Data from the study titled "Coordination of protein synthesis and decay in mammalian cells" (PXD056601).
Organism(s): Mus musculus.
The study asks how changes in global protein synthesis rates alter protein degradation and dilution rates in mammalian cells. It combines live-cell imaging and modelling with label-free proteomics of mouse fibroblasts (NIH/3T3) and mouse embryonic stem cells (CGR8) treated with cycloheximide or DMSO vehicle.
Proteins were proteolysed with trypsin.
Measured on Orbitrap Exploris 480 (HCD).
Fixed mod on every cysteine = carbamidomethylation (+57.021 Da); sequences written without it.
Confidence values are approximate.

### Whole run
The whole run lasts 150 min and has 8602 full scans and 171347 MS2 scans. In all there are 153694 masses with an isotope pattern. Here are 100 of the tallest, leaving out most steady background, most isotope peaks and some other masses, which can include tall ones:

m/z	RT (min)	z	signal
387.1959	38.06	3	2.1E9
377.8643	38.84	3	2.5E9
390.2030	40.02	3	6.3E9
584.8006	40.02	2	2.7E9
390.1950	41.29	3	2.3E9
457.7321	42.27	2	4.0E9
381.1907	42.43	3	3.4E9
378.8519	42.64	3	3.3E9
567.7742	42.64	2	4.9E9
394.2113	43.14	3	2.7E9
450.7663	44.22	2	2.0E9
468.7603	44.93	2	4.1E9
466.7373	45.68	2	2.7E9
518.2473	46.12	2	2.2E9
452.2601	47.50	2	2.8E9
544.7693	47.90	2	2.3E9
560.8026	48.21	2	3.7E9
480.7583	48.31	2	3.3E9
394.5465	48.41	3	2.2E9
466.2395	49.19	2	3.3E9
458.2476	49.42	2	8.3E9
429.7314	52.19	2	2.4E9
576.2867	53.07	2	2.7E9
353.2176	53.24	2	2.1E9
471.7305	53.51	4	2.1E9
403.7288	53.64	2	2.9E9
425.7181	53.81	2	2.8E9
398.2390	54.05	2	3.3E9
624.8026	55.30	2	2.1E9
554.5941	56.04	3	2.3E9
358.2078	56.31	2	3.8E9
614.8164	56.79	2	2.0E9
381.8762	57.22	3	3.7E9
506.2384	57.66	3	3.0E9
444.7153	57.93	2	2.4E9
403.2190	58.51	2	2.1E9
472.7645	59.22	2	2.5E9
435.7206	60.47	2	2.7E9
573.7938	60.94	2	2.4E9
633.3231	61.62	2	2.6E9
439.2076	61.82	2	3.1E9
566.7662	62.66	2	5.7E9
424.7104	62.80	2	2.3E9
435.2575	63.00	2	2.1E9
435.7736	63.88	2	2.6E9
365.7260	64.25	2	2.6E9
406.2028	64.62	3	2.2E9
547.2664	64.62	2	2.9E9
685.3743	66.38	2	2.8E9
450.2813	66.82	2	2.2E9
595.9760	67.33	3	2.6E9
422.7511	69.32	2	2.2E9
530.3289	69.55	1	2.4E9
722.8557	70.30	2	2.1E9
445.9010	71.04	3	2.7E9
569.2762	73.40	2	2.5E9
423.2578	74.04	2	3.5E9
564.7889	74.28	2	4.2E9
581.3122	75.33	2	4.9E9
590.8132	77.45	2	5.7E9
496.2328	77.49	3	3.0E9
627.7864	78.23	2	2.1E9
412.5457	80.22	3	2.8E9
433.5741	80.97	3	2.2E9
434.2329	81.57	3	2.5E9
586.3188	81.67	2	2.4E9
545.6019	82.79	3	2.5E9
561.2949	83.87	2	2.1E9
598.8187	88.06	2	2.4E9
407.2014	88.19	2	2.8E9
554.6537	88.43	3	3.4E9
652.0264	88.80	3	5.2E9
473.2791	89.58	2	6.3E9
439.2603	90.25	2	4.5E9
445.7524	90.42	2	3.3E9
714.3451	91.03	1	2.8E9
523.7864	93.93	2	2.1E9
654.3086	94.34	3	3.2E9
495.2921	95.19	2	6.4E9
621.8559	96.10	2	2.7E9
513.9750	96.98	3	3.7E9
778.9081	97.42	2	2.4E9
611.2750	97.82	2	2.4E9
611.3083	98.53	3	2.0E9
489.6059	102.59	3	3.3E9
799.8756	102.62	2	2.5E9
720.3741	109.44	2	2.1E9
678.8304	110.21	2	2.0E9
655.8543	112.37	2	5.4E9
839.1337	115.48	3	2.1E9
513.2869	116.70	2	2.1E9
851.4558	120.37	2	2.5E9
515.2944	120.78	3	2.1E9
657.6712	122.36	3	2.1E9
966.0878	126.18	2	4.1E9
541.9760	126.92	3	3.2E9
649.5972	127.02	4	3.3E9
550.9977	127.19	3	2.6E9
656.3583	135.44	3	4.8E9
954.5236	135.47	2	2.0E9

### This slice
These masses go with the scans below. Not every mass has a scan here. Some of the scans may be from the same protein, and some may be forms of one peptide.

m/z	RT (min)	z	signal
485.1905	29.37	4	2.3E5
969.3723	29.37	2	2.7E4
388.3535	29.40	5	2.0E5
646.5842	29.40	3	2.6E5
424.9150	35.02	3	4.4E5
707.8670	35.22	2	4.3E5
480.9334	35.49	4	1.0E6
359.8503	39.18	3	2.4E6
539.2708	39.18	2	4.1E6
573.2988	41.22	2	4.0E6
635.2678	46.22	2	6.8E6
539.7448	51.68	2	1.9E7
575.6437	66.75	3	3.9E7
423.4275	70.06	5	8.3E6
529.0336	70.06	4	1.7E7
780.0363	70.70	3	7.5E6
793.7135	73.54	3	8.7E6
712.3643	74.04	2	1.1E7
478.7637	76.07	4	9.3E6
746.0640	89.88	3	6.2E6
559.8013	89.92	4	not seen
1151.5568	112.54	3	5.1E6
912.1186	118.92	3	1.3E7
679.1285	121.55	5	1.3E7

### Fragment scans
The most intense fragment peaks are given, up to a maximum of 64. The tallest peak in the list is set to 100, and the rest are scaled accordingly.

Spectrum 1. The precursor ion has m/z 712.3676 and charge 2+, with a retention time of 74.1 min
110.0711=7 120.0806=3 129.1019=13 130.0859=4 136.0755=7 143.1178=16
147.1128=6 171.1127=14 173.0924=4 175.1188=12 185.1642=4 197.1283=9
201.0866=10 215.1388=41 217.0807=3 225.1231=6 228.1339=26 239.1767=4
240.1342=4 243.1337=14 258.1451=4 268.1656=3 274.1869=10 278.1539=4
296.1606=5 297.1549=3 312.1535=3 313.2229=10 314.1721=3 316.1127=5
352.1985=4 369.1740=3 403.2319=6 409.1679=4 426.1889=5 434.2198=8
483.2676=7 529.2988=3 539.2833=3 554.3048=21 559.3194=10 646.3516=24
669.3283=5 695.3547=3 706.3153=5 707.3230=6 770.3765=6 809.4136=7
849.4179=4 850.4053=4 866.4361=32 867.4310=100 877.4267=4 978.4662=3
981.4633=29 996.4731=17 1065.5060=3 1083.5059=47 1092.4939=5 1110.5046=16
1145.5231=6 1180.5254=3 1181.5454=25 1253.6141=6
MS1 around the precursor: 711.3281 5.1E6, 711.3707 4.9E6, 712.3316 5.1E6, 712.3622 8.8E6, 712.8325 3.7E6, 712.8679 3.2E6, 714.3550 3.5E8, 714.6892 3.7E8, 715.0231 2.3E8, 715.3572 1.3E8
Annotation: y(1) (175.1188), y(5) (483.2676), y(6) (554.3048), y(7) (669.3283), y(8) (770.3765), y(9) (867.4310), y(9)++ (434.2198), y(10) (996.4731), y(11) (1083.5059), y(13) (1253.6141), b(2) (171.1127), b(3) (228.1339), y(3)-NH3 (352.1985), y(9)-H2O (849.4179), y(9)-NH3 (850.4053), y(10)-H2O (978.4662), b(6)-H2O (539.2833), a(2) (143.1178), int SE (217.0807), int GLS-H2O (240.1342), int GLS (258.1451)
Ranking: {"GLGLSEPTDAGGPPR": "90%"}
Another precursor seems to contribute: ELAEDGYSGVEVR/2 at m/z 712.34, with b(2) (243.1337), y(2) (274.1869), b(3) (314.1721), y(3) (403.2319), y(5) (559.3194), y(6) (646.3516), y(7) (809.4136), y(8) (866.4361), y(9) (981.4633), y(10) (1110.5046), y(11) (1181.5454)

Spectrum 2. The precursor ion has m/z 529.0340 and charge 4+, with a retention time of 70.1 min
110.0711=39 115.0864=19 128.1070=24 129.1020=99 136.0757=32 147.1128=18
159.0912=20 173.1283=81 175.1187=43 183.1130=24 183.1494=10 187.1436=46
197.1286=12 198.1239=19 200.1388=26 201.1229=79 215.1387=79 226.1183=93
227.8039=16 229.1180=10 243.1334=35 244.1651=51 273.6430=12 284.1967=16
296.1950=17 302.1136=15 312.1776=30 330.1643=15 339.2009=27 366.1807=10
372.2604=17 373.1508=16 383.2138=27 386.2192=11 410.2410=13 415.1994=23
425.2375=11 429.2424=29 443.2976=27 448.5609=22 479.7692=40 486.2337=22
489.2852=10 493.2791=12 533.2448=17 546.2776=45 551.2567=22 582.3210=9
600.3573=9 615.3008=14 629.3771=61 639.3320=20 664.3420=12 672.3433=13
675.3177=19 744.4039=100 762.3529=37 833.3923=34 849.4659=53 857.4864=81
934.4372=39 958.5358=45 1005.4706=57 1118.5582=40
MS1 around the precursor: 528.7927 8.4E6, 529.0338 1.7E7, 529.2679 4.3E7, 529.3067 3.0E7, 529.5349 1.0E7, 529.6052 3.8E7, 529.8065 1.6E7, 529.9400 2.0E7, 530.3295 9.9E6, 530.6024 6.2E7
Annotation: y(1) (175.1187), y(2) (312.1776), y(6) (639.3320), y(8) (849.4659), y(8)++ (425.2375), y(9)++ (489.2852), b(2) (229.1180), b(3) (366.1807), b(5) (551.2567), b(6) (664.3420), b(5)-H2O (533.2448), b(9)-H2O (1005.4706), a(2) (201.1229), H immonium (110.0711)
Ranking: {"EVHANIEETIKPLGGNVHR": "99%"}
Another precursor seems to contribute: LEPQIATASEYAHR/3 at m/z 529.27, with b(2) (243.1334), y(3) (383.2138), y(4) (546.2776), y(5) (675.3177), y(6) (762.3529), y(7) (833.3923), y(8) (934.4372), y(10) (1118.5582)

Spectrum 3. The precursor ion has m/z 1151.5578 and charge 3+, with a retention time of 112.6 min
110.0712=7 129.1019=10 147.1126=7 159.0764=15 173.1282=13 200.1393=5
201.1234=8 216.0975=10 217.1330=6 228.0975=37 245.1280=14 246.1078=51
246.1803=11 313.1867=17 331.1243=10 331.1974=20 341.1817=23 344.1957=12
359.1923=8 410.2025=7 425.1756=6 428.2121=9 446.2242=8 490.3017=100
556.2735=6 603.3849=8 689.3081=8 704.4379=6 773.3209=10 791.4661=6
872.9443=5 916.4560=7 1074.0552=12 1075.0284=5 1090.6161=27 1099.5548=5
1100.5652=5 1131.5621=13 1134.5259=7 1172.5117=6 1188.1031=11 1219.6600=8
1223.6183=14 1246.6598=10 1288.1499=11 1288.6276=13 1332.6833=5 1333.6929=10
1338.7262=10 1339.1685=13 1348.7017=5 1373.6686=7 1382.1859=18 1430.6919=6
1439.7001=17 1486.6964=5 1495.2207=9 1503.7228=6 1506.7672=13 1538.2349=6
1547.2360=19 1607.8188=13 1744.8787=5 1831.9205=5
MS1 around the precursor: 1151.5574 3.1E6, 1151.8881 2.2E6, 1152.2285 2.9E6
Annotation: y(1) (147.1126), y(2) (246.1803), y(4) (490.3017), y(5) (603.3849), y(6) (704.4379), y(7) (791.4661), y(10) (1090.6161), y(11) (1219.6600), y(12) (1348.7017), y(14) (1506.7672), y(15) (1607.8188), y(16) (1744.8787), y(16)++ (872.9443), y(17) (1831.9205), y(17)++ (916.4560), y(20)++ (1074.0552), y(21)++ (1131.5621), y(22)++ (1188.1031), y(23)++ (1223.6183), y(24)++ (1288.1499), y(26)++ (1382.1859), y(27)++ (1439.7001), y(28)++ (1503.7228), y(29)++ (1547.2360), b(2) (159.0764), b(3) (246.1078), b(4) (359.1923), b(5) (446.2242), b(7) (689.3081), y(1)-H2O (129.1019), y(26)-NH3++ (1373.6686), y(27)-H2O++ (1430.6919), y(28)-NH3++ (1495.2207), y(29)-H2O++ (1538.2349), b(3)-H2O (228.0975), b(4)-H2O (341.1817), b(5)-H2O (428.2121), b(6)-H2O (556.2735), b(23)-H2O++ (1172.5117), a(4) (331.1974), int SI-CO (173.1282), int SI (201.1234), int SQ (216.0975), int PF-CO (217.1330), int PF (245.1280), int SQD (331.1243), int PFV (344.1957), H immonium (110.0712)
Ranking: {"TGSISQDSTEALDTTLSHTGTEEPTTSTLPFVK with an M+1 precursor": "99%"}

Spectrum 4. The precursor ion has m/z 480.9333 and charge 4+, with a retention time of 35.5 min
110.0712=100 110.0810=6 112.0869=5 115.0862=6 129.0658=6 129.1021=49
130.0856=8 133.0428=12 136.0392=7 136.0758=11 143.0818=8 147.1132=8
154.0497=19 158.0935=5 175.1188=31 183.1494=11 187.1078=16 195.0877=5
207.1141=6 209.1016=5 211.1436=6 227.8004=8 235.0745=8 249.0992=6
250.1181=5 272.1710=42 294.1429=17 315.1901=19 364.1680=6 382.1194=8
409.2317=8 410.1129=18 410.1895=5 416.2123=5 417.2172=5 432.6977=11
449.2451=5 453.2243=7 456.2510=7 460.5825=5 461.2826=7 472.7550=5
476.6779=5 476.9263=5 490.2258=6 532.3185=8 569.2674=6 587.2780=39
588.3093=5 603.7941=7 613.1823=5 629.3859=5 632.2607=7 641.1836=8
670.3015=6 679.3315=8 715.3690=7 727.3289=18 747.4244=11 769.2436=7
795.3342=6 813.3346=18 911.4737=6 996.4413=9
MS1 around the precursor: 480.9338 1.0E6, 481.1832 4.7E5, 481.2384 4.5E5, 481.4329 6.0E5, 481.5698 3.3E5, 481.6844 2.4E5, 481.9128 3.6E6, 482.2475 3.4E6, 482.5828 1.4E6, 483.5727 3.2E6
Annotation: none
Ranking: no confident match

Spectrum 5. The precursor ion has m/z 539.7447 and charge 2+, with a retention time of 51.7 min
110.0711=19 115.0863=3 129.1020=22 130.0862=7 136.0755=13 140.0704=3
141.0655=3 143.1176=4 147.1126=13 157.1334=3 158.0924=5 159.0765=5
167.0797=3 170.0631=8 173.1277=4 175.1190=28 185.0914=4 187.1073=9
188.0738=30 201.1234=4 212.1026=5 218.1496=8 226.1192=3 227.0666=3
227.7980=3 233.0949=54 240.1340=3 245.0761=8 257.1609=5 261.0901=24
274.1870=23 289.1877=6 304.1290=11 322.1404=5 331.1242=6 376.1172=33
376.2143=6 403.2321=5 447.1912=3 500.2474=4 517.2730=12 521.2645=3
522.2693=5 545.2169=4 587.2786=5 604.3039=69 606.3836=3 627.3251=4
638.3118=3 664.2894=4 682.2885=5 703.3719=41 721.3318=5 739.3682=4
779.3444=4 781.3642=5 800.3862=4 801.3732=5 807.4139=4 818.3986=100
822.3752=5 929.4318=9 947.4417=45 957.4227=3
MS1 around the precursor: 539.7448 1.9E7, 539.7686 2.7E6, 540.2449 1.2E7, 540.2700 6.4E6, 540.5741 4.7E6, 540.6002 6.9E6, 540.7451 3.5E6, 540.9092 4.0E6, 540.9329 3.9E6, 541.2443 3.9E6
Annotation: y(1) (175.1190), y(2) (274.1870), y(3) (403.2321), y(4) (517.2730), y(5) (604.3039), y(6) (703.3719), y(7) (818.3986), y(8) (947.4417), b(2) (261.0901), b(3) (376.1172), y(1)-NH3 (158.0924), y(2)-NH3 (257.1609), y(4)-NH3 (500.2474), y(5)-NH3 (587.2786), y(7)-H2O (800.3862), y(7)-NH3 (801.3732), y(8)-H2O (929.4318), a(2) (233.0949), int VS (187.1073), int ED-H2O (227.0666), int ED (245.0761), int SNE (331.1242)
Ranking: {"MEDVSNEVR": "99%"}

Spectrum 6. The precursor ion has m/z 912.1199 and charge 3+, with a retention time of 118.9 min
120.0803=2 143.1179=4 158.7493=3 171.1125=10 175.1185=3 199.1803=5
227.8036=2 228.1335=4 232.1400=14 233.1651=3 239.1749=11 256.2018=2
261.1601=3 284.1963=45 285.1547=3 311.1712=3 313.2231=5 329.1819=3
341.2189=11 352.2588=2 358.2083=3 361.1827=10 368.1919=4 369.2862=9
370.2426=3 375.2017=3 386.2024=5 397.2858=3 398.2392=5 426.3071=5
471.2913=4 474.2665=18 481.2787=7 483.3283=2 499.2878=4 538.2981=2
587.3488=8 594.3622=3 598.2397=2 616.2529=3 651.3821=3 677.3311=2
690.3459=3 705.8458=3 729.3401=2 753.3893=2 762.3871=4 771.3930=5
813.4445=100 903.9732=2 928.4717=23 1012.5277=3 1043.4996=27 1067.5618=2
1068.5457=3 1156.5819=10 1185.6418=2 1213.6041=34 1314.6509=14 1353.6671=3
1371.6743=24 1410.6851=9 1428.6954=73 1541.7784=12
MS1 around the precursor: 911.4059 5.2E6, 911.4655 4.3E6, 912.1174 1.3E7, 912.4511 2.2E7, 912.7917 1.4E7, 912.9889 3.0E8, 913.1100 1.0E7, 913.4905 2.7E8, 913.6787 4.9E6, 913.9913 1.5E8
Annotation: y(6) (690.3459), b(2) (261.1601), b(3) (375.2017), a(2) (233.1651), F immonium (120.0803)
Ranking: {"IFNMVTDLPQRDPTDTLSPLDMSK": "60%"}

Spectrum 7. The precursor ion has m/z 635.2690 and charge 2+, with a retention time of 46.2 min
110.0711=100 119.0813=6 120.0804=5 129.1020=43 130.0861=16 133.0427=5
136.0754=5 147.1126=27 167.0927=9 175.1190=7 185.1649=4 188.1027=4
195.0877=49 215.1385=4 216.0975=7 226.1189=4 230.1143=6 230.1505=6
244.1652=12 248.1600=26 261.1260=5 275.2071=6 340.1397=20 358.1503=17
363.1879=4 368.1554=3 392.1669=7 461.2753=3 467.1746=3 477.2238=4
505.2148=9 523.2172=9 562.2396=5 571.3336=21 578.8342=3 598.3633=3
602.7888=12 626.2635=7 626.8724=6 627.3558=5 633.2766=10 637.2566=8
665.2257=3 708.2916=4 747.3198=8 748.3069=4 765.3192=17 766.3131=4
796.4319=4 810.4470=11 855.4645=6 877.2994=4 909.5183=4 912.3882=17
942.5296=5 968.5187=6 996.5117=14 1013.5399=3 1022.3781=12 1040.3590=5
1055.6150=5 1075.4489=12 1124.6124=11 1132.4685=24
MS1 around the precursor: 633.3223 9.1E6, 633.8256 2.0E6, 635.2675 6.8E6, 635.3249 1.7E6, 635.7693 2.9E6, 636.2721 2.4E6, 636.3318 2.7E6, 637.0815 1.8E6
Annotation: y(1) (147.1126), y(2) (248.1600), y(3) (363.1879), y(4) (523.2172), y(5) (637.2566), y(6) (708.2916), y(7) (765.3192), y(8) (912.3882), y(9) (1075.4489), y(10) (1132.4685), b(2) (195.0877), b(3) (358.1503), b(4) (505.2148), b(5) (562.2396), b(6) (633.2766), b(7) (747.3198), b(9) (1022.3781), y(1)-H2O (129.1020), y(1)-NH3 (130.0861), y(2)-H2O (230.1505), b(3)-H2O (340.1397), a(2) (167.0927), a(4) (477.2238), precursor-H2O++ (626.2635), H immonium (110.0711), F immonium (120.0804), C(cam) immonium (133.0427), Y immonium (136.0754)
Ranking: {"HGYFGANCDTK": "99%"}

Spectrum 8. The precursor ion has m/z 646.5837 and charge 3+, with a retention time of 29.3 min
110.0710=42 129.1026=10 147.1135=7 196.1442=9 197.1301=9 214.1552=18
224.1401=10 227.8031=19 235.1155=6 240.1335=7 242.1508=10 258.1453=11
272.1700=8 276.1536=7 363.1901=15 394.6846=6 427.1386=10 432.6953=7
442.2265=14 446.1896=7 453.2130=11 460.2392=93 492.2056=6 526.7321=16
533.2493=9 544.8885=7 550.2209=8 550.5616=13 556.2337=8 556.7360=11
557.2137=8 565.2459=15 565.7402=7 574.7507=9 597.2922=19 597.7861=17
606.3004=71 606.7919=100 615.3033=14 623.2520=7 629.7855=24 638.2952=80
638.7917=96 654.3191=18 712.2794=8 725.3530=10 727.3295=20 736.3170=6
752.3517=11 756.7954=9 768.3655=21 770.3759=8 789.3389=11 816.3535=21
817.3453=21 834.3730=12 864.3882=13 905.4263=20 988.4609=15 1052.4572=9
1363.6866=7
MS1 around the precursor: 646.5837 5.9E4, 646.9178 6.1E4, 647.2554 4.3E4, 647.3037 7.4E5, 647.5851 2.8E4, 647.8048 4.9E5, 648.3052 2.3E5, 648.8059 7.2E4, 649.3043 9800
Annotation: y(2) (272.1700), y(6) (727.3295), y(7) (864.3882), y(7)++ (432.6953), y(13)+++ (550.2209), b(3) (427.1386), y(11)-NH3++ (712.2794), H immonium (110.0710)
Ranking: {"CEHACQCQHGTCHPR": "90%"}
Another precursor seems to contribute: QLM[Oxidation]HNGHPSEK/2 at m/z 647.30, with y(1) (147.1135), b(2) (242.1508), y(2) (276.1536), y(4) (460.2392), y(6) (654.3191), y(7) (768.3655), y(8) (905.4263), y(9) (1052.4572)

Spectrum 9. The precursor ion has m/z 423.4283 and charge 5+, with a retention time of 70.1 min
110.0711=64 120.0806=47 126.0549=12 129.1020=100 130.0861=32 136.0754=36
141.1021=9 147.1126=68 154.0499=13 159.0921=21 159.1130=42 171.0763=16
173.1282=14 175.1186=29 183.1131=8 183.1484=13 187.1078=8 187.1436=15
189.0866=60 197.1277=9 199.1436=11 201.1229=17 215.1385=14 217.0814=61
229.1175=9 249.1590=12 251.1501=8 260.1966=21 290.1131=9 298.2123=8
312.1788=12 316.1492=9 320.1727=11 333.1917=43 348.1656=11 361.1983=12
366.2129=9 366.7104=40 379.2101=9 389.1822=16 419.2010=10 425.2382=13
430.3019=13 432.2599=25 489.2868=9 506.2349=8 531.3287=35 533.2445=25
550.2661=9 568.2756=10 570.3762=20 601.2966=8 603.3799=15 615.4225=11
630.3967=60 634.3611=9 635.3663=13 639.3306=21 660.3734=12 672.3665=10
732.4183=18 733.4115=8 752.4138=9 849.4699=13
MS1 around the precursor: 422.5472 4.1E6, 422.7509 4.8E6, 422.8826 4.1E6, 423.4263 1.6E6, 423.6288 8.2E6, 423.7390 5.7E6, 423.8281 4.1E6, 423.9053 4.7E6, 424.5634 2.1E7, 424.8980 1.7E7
Same neutral mass as scan 2, in a different charge state and at about the same time. Recurring here: scan 2's b(2), y(1), y(2), y(6), y(8), y(8)++ and y(9)++.
Annotation: y(1) (175.1186), y(2) (312.1788), y(6) (639.3306), y(6)++ (320.1727), y(7) (752.4138), y(8) (849.4699), y(8)++ (425.2382), y(9)++ (489.2868), b(2) (229.1175), b(3)-H2O (348.1656), b(4)-H2O (419.2010), b(5)-H2O (533.2445), a(2) (201.1229), H immonium (110.0711)
Ranking: {"EVHANIEETIKPLGGNVHR": "90%"}

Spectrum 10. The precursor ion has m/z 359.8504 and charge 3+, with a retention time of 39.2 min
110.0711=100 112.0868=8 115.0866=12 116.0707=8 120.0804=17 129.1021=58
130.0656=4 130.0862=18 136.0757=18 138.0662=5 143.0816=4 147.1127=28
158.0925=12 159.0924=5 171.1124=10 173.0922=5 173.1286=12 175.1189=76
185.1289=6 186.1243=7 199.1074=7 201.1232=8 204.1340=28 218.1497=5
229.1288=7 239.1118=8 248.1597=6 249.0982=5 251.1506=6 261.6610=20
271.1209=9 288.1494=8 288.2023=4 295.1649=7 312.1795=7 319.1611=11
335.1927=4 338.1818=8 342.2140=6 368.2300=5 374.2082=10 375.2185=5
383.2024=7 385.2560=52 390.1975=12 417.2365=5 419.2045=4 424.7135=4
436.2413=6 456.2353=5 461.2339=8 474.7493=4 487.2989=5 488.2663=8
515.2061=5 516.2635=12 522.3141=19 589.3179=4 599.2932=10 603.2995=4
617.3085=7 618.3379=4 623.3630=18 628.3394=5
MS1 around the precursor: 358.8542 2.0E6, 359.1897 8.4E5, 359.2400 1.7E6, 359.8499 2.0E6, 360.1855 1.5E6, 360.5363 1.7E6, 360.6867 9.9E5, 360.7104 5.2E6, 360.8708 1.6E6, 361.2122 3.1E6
Annotation: y(1) (147.1127), y(2) (204.1340), y(3) (319.1611), y(4) (390.1975), y(5) (461.2339), b(2) (288.1494), b(4) (516.2635), b(5) (617.3085), y(1)-H2O (129.1021), y(1)-NH3 (130.0862), y(2)-H2O (186.1243), b(2)-NH3 (271.1209), b(5)-H2O (599.2932), a(4) (488.2663), R-NH3 immonium (112.0868)
Ranking: {"MRVETAADGK": "99%"}

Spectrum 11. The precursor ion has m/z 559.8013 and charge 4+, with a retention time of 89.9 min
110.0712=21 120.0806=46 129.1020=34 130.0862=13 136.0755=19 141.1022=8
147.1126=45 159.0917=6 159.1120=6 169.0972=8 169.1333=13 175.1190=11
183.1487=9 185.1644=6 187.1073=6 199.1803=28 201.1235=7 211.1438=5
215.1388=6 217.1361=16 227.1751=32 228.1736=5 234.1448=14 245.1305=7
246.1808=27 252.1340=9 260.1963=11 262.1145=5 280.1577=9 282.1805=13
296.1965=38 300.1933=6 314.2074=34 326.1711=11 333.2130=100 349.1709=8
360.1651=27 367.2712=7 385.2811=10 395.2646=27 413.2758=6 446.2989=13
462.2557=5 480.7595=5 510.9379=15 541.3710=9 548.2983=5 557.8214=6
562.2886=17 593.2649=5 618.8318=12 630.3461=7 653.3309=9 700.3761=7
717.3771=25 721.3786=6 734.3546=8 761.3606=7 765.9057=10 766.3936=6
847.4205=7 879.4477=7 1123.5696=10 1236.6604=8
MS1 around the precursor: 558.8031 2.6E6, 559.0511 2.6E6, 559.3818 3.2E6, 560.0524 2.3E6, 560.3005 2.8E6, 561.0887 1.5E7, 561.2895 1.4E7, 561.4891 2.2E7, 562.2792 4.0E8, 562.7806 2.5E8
Annotation: y(1) (147.1126), y(2) (234.1448), y(3) (349.1709), y(4) (462.2557), y(5)++ (280.1577), y(6) (630.3461), b(2) (245.1305), b(7) (847.4205), b(8)++ (480.7595), b(9) (1123.5696), b(9)++ (562.2886), b(10) (1236.6604), b(10)++ (618.8318), y(1)-H2O (129.1020), y(1)-NH3 (130.0862), b(16)-NH3++ (879.4477), a(2) (217.1361), int IPA (282.1805), int PLD (326.1711), H immonium (110.0712), Y immonium (136.0755)
Ranking: {"IMITNHHIYIPATTAPLDSK": "99%"}

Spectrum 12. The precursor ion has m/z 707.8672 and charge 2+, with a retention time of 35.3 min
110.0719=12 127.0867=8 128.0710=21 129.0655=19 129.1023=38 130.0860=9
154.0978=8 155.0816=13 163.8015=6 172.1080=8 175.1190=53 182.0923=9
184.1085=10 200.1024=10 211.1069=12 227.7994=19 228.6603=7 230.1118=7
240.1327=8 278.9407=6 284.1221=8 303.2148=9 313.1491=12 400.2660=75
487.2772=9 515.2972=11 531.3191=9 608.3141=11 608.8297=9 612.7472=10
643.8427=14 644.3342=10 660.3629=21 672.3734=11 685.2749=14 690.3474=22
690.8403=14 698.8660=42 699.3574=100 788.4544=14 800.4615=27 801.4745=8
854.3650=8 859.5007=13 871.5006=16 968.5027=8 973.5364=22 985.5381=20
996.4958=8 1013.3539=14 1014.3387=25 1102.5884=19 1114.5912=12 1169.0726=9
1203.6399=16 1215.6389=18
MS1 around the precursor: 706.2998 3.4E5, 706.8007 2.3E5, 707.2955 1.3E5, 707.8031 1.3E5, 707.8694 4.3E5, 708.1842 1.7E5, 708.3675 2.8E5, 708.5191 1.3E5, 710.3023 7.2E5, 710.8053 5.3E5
Annotation: none
Ranking: no confident match

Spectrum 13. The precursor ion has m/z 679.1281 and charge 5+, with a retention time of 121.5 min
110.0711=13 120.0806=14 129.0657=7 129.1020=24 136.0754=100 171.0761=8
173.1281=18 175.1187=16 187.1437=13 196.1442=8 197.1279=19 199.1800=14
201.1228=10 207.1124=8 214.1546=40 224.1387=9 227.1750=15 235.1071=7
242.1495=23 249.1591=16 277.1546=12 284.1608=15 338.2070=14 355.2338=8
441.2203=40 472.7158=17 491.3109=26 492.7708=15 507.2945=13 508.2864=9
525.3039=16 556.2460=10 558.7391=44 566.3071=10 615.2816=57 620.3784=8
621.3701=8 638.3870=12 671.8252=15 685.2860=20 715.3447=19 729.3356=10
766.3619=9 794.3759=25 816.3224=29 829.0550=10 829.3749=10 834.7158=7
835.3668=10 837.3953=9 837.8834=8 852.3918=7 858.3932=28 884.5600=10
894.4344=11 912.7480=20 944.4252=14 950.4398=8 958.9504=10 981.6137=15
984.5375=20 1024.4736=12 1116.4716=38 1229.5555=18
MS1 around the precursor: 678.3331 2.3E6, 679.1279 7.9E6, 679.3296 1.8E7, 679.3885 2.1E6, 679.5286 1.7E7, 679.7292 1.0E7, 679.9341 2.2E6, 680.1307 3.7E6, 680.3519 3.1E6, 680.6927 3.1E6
Annotation: y(1) (175.1187), y(3) (441.2203), y(4) (556.2460), y(5) (685.2860), y(6) (816.3224), y(7) (944.4252), y(7)++ (472.7158), y(9) (1116.4716), y(9)++ (558.7391), y(10) (1229.5555), y(10)++ (615.2816), y(11)++ (671.8252), y(12)++ (715.3447), y(14)++ (794.3759), y(16)++ (894.4344), y(17)++ (958.9504), y(18)++ (1024.4736), y(22)+++ (834.7158), y(23)+++ (858.3932), y(24)+++ (912.7480), y(25)+++ (950.4398), b(2) (242.1495), b(3) (355.2338), b(2)-H2O (224.1387), b(3)-NH3 (338.2070), b(5)-H2O (525.3039), b(6)-H2O (638.3870), b(15)-H2O++ (837.3953), b(15)-NH3++ (837.8834), a(2) (214.1546), int IS-CO (173.1281), int II-CO (199.1800), int IS (201.1228), int YA-CO (207.1124), int II (227.1750), int YA (235.1071), int LY-CO (249.1591), int LY (277.1546), H immonium (110.0711), Y immonium (136.0754)
Ranking: {"QIISTLYAETSHMESLGTSILGDKMEDHER": "99%"}

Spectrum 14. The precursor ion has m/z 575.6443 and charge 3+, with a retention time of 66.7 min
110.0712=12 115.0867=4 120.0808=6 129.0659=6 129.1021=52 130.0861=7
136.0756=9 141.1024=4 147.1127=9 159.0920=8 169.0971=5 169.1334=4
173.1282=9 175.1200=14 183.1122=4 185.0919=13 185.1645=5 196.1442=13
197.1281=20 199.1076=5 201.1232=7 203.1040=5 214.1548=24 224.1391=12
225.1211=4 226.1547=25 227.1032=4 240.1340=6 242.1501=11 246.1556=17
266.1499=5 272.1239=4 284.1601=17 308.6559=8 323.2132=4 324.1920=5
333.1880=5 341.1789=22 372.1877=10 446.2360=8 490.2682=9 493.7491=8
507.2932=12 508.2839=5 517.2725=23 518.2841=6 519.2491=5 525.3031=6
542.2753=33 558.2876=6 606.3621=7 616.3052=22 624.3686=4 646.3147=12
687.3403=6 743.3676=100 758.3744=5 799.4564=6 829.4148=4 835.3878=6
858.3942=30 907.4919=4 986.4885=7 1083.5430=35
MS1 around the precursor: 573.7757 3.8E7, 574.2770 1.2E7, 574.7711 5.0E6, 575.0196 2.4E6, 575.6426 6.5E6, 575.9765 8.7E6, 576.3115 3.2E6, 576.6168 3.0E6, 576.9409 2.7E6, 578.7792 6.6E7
Annotation: y(1) (175.1200), y(2) (246.1556), y(4) (446.2360), y(5) (517.2725), y(6) (646.3147), y(7) (743.3676), y(7)++ (372.1877), y(8) (858.3942), y(9) (986.4885), y(9)++ (493.7491), y(10) (1083.5430), y(10)++ (542.2753), b(2) (242.1501), b(2)-H2O (224.1391), b(2)-NH3 (225.1211), b(3)-NH3 (324.1920), b(5)-H2O (525.3031), b(6)-H2O (624.3686), a(2) (214.1548), int VP-CO (169.1334), int VT-CO (173.1282), int VT-H2O (183.1122), int TT-H2O (185.0919), int VP (197.1281), int PE-CO (199.1076), int VT (201.1232), int TT (203.1040), int PK (226.1547), int PE (227.1032), int EAA (272.1239), int PKD (341.1789)
Ranking: {"QLVTTVPKDPEAAEAR": "99%"}

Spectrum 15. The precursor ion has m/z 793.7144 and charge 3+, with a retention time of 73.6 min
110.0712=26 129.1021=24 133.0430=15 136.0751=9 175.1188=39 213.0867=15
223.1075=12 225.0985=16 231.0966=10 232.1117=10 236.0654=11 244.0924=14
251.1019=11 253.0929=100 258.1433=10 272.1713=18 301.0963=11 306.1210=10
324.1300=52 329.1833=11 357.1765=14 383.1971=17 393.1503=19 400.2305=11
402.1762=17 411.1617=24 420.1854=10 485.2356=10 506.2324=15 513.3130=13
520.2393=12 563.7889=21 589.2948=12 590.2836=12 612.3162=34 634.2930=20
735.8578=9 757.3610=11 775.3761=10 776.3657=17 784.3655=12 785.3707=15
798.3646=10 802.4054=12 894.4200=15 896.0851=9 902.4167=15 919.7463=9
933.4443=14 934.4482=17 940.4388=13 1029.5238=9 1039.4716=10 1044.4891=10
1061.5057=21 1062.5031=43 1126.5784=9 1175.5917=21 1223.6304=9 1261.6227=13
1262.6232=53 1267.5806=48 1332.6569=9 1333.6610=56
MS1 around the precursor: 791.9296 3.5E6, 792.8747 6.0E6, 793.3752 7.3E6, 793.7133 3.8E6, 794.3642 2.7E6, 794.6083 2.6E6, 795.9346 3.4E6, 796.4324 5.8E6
Annotation: y(1) (175.1188), y(2) (272.1713), y(7) (757.3610), y(8) (894.4200), y(11) (1267.5806), y(11)++ (634.2930), y(14)++ (798.3646), y(17)++ (940.4388), b(2) (231.0966), b(2)-H2O (213.0867), b(4)-H2O (383.1971), b(18)-H2O++ (933.4443), H immonium (110.0712)
Ranking: {"ETIGVANVEAQPFEHSSSSHPR": "90%"}
Another precursor seems to contribute: DHASIQMNVAEVDR/2 at m/z 792.87, with b(2) (253.0929), b(3) (324.1300), b(4) (411.1617), y(5) (589.2948), y(7) (802.4054), y(9) (1061.5057), y(11) (1261.6227), y(12) (1332.6569)

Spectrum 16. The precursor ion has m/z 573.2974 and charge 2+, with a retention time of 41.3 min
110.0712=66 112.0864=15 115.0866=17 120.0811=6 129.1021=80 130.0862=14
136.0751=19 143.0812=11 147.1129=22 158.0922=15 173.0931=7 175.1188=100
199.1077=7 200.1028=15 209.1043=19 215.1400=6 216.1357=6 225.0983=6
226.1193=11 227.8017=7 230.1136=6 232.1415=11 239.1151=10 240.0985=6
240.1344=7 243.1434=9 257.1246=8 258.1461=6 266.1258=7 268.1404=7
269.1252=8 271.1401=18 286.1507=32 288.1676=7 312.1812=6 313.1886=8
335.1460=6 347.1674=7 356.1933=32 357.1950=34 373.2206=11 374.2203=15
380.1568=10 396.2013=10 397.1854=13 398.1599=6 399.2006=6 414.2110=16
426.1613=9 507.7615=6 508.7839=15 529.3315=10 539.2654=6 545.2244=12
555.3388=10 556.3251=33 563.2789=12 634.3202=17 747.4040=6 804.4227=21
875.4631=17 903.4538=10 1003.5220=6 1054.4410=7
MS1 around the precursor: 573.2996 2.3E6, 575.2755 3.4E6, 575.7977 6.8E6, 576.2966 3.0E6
Annotation: y(1) (175.1188), y(2) (312.1812), y(5) (563.2789), y(6) (634.3202), y(7) (747.4040), y(8) (804.4227), y(9) (875.4631), y(11) (1003.5220), b(2) (143.0812), b(3) (200.1028), b(4) (271.1401), b(6) (399.2006), y(1)-NH3 (158.0922), a(2) (115.0866), a(4) (243.1434), int GAAG (257.1246), int AAGL (313.1886), H immonium (110.0712), R-NH3 immonium (112.0864)
Ranking: {"AAGAAGLAGGHHR": "99%"}

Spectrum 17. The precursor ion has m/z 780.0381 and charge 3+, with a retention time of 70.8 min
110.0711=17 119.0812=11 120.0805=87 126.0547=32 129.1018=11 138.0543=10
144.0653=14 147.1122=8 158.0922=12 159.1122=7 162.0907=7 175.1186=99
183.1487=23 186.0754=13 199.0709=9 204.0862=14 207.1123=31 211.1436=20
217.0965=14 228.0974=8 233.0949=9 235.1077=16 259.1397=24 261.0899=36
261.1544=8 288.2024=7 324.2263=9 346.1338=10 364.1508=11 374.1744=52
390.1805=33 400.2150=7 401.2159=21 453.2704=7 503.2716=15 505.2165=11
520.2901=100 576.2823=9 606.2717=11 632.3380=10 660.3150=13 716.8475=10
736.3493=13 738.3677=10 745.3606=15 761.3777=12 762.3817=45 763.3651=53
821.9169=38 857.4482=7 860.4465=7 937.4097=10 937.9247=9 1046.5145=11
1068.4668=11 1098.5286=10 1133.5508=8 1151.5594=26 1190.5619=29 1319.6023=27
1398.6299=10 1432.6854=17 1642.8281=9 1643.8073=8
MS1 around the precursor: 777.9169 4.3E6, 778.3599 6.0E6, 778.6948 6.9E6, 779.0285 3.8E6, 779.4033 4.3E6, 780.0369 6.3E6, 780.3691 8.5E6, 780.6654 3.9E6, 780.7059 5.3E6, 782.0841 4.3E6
Annotation: y(1) (147.1122), y(2) (261.1544), y(5) (632.3380), y(6) (761.3777), y(7) (860.4465), y(9) (1046.5145), y(10) (1133.5508), y(11) (1190.5619), y(12) (1319.6023), y(12)++ (660.3150), y(13) (1432.6854), y(13)++ (716.8475), y(15) (1642.8281), y(15)++ (821.9169), y(16)++ (857.4482), b(2) (235.1077), b(3) (364.1508), y(1)-H2O (129.1018), b(2)-H2O (217.0965), b(3)-H2O (346.1338), a(2) (207.1123), int PII (324.2263), int PIIE (453.2704), F immonium (120.0805)
Ranking: {"FSESSSAPIIEGSGEVEENKNK": "99%"}

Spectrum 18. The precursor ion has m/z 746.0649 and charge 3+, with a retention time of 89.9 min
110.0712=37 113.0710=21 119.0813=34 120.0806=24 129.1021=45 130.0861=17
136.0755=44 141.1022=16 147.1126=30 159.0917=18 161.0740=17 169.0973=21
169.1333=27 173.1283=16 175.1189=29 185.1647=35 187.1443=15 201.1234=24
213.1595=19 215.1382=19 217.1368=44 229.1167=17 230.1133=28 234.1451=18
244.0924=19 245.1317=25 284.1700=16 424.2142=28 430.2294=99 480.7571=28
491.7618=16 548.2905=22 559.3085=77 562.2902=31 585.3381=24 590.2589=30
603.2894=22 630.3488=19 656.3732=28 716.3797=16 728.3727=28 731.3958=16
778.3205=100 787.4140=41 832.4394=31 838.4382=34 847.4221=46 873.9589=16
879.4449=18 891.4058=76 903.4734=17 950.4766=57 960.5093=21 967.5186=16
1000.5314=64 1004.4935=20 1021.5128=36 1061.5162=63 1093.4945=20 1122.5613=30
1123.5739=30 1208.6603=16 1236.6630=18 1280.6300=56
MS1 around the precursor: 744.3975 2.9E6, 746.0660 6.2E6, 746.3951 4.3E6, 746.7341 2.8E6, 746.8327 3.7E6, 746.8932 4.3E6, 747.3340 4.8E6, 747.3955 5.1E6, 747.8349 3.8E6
The same neutral mass as scan 11, in a different charge state and at about the same time. The peaks in common include that scan's b(7), b(8)++, b(9), b(9)++, b(10), y(1), y(2) and y(6).
Annotation: y(1) (147.1126), y(2) (234.1451), y(5) (559.3085), y(6) (630.3488), y(7) (731.3958), y(8) (832.4394), y(9) (903.4734), y(10) (1000.5314), b(2) (245.1317), b(7) (847.4221), b(7)++ (424.2142), b(8) (960.5093), b(8)++ (480.7571), b(9) (1123.5739), b(9)++ (562.2902), b(10) (1236.6630), y(1)-H2O (129.1021), y(1)-NH3 (130.0861), y(10)-H2O++ (491.7618), a(2) (217.1368), a(10) (1208.6603), H immonium (110.0712), Y immonium (136.0755)
Ranking: {"IMITNHHIYIPATTAPLDSK": "99%"}
Another precursor seems to contribute: GMDQGLLGMCPGEK/2 at m/z 746.83, with y(4) (430.2294), y(5) (590.2589), y(7) (778.3205), y(8) (891.4058), y(9) (1004.4935), y(10) (1061.5162)

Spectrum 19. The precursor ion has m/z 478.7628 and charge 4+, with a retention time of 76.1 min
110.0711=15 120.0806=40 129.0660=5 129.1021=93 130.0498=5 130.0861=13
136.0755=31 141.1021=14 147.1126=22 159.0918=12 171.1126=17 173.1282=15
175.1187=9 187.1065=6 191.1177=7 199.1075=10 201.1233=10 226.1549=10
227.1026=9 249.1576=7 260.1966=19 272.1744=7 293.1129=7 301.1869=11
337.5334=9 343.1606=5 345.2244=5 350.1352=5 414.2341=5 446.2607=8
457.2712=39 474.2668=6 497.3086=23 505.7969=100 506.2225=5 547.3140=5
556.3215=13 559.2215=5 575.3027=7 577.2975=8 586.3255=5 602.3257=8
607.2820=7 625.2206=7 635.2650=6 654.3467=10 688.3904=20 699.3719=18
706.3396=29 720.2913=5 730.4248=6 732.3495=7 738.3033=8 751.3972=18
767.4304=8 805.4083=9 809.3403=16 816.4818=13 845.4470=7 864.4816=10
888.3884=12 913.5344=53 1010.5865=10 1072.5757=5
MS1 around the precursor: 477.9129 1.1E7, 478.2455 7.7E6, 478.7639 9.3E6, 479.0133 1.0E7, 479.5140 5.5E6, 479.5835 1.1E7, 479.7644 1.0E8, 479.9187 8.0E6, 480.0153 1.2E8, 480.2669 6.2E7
Annotation: y(1) (175.1187), y(3) (345.2244), y(4) (474.2668), y(5) (602.3257), y(6) (730.4248), y(7) (845.4470), y(9) (1072.5757), y(10)++ (586.3255), y(12)++ (699.3719), a(2) (272.1744), W immonium (159.0918)
Ranking: {"LWSKPEVNLDKQEIGR": "90%"}

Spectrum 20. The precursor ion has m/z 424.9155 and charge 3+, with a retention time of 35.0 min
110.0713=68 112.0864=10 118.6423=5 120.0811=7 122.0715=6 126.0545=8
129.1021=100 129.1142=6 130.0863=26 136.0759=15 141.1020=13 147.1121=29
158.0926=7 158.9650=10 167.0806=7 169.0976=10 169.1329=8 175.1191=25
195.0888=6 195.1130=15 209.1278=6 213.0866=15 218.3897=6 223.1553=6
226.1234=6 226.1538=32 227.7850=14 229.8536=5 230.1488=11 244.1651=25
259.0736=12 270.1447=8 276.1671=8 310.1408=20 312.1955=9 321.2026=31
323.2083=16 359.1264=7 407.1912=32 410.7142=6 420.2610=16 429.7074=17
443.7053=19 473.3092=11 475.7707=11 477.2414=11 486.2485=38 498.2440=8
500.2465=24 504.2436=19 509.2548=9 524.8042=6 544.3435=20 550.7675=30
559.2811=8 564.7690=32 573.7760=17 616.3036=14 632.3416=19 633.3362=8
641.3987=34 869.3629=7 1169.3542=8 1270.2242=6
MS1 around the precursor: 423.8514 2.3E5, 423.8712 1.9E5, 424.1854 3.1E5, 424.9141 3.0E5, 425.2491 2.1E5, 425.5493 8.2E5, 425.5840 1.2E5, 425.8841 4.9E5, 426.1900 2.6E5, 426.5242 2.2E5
Annotation: y(1) (147.1121), y(2) (244.1651), y(4) (473.3092), y(5) (544.3435), y(6) (641.3987), y(6)++ (321.2026), y(9)++ (475.7707), b(2) (226.1538), b(3) (323.2083), b(4) (420.2610), b(6) (632.3416), y(1)-H2O (129.1021), y(1)-NH3 (130.0863), y(6)-H2O++ (312.1955), b(2)-NH3 (209.1278), int PAT (270.1447), int PPD (310.1408), int PPPD (407.1912), int PPPPD (504.2436)
Ranking: {"KPPPPDPATKPK": "99%"}

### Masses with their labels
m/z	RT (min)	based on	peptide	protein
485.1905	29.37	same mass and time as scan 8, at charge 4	CEHACQCQHGTCHPR	Scarf2
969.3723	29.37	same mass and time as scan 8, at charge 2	CEHACQCQHGTCHPR	Scarf2
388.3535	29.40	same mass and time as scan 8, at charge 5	CEHACQCQHGTCHPR	Scarf2
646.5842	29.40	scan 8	CEHACQCQHGTCHPR	Scarf2
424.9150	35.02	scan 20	KPPPPDPATKPK	Scarf2
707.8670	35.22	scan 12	unknown	-
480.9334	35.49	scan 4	unknown	-
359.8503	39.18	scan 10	MRVETAADGK	Gtf2e1
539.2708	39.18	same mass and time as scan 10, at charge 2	MRVETAADGK	Gtf2e1
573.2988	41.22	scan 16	AAGAAGLAGGHHR	Gtf2e1
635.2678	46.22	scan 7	HGYFGANCDTK	Scarf2
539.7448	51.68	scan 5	MEDVSNEVR	Vcan
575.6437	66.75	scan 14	QLVTTVPKDPEAAEAR	Vcan
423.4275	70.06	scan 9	EVHANIEETIKPLGGNVHR	Vcan
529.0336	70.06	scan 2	EVHANIEETIKPLGGNVHR	Vcan
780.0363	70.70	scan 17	FSESSSAPIIEGSGEVEENKNK	Vcan
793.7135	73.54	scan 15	ETIGVANVEAQPFEHSSSSHPR	Vcan
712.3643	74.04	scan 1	GLGLSEPTDAGGPPR	Scarf2
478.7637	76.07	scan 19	LWSKPEVNLDKQEIGR	Vcan
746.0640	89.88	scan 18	IMITNHHIYIPATTAPLDSK	Vcan
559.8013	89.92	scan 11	IMITNHHIYIPATTAPLDSK	Vcan
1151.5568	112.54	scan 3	TGSISQDSTEALDTTLSHTGTEEPTTSTLPFVK with an M+1 precursor	Vcan
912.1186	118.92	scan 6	IFNMVTDLPQRDPTDTLSPLDMSK (uncertain)	Vcan, if the peptide is right
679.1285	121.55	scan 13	QIISTLYAETSHMESLGTSILGDKMEDHER	Vcan

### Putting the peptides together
- Scans 1, 7, 8 and 20: 4 peptides of Scavenger receptor class F member 2 (Scarf2, P59222). These scans cover residues 94-104, 144-158, 645-656 and 722-736 of its 833 residues.
- Scans 2, 3, 5, 9, 11, 13, 14, 15, 17, 18 and 19: 9 peptides of Versican core protein (Vcan, E9PYH0). These scans cover residues 1388-1403, 1598-1619, 1644-1663, 1765-1786, 2067-2082, 2247-2285, 2291-2323 and 2837-2855 of its 3354 residues. Scan 6 may belong here too.
- Scans 10 and 16: 2 peptides of General transcription factor IIE subunit 1 (Gtf2e1, Q9D0D5). These scans cover residues 76-85 and 224-236 of its 440 residues.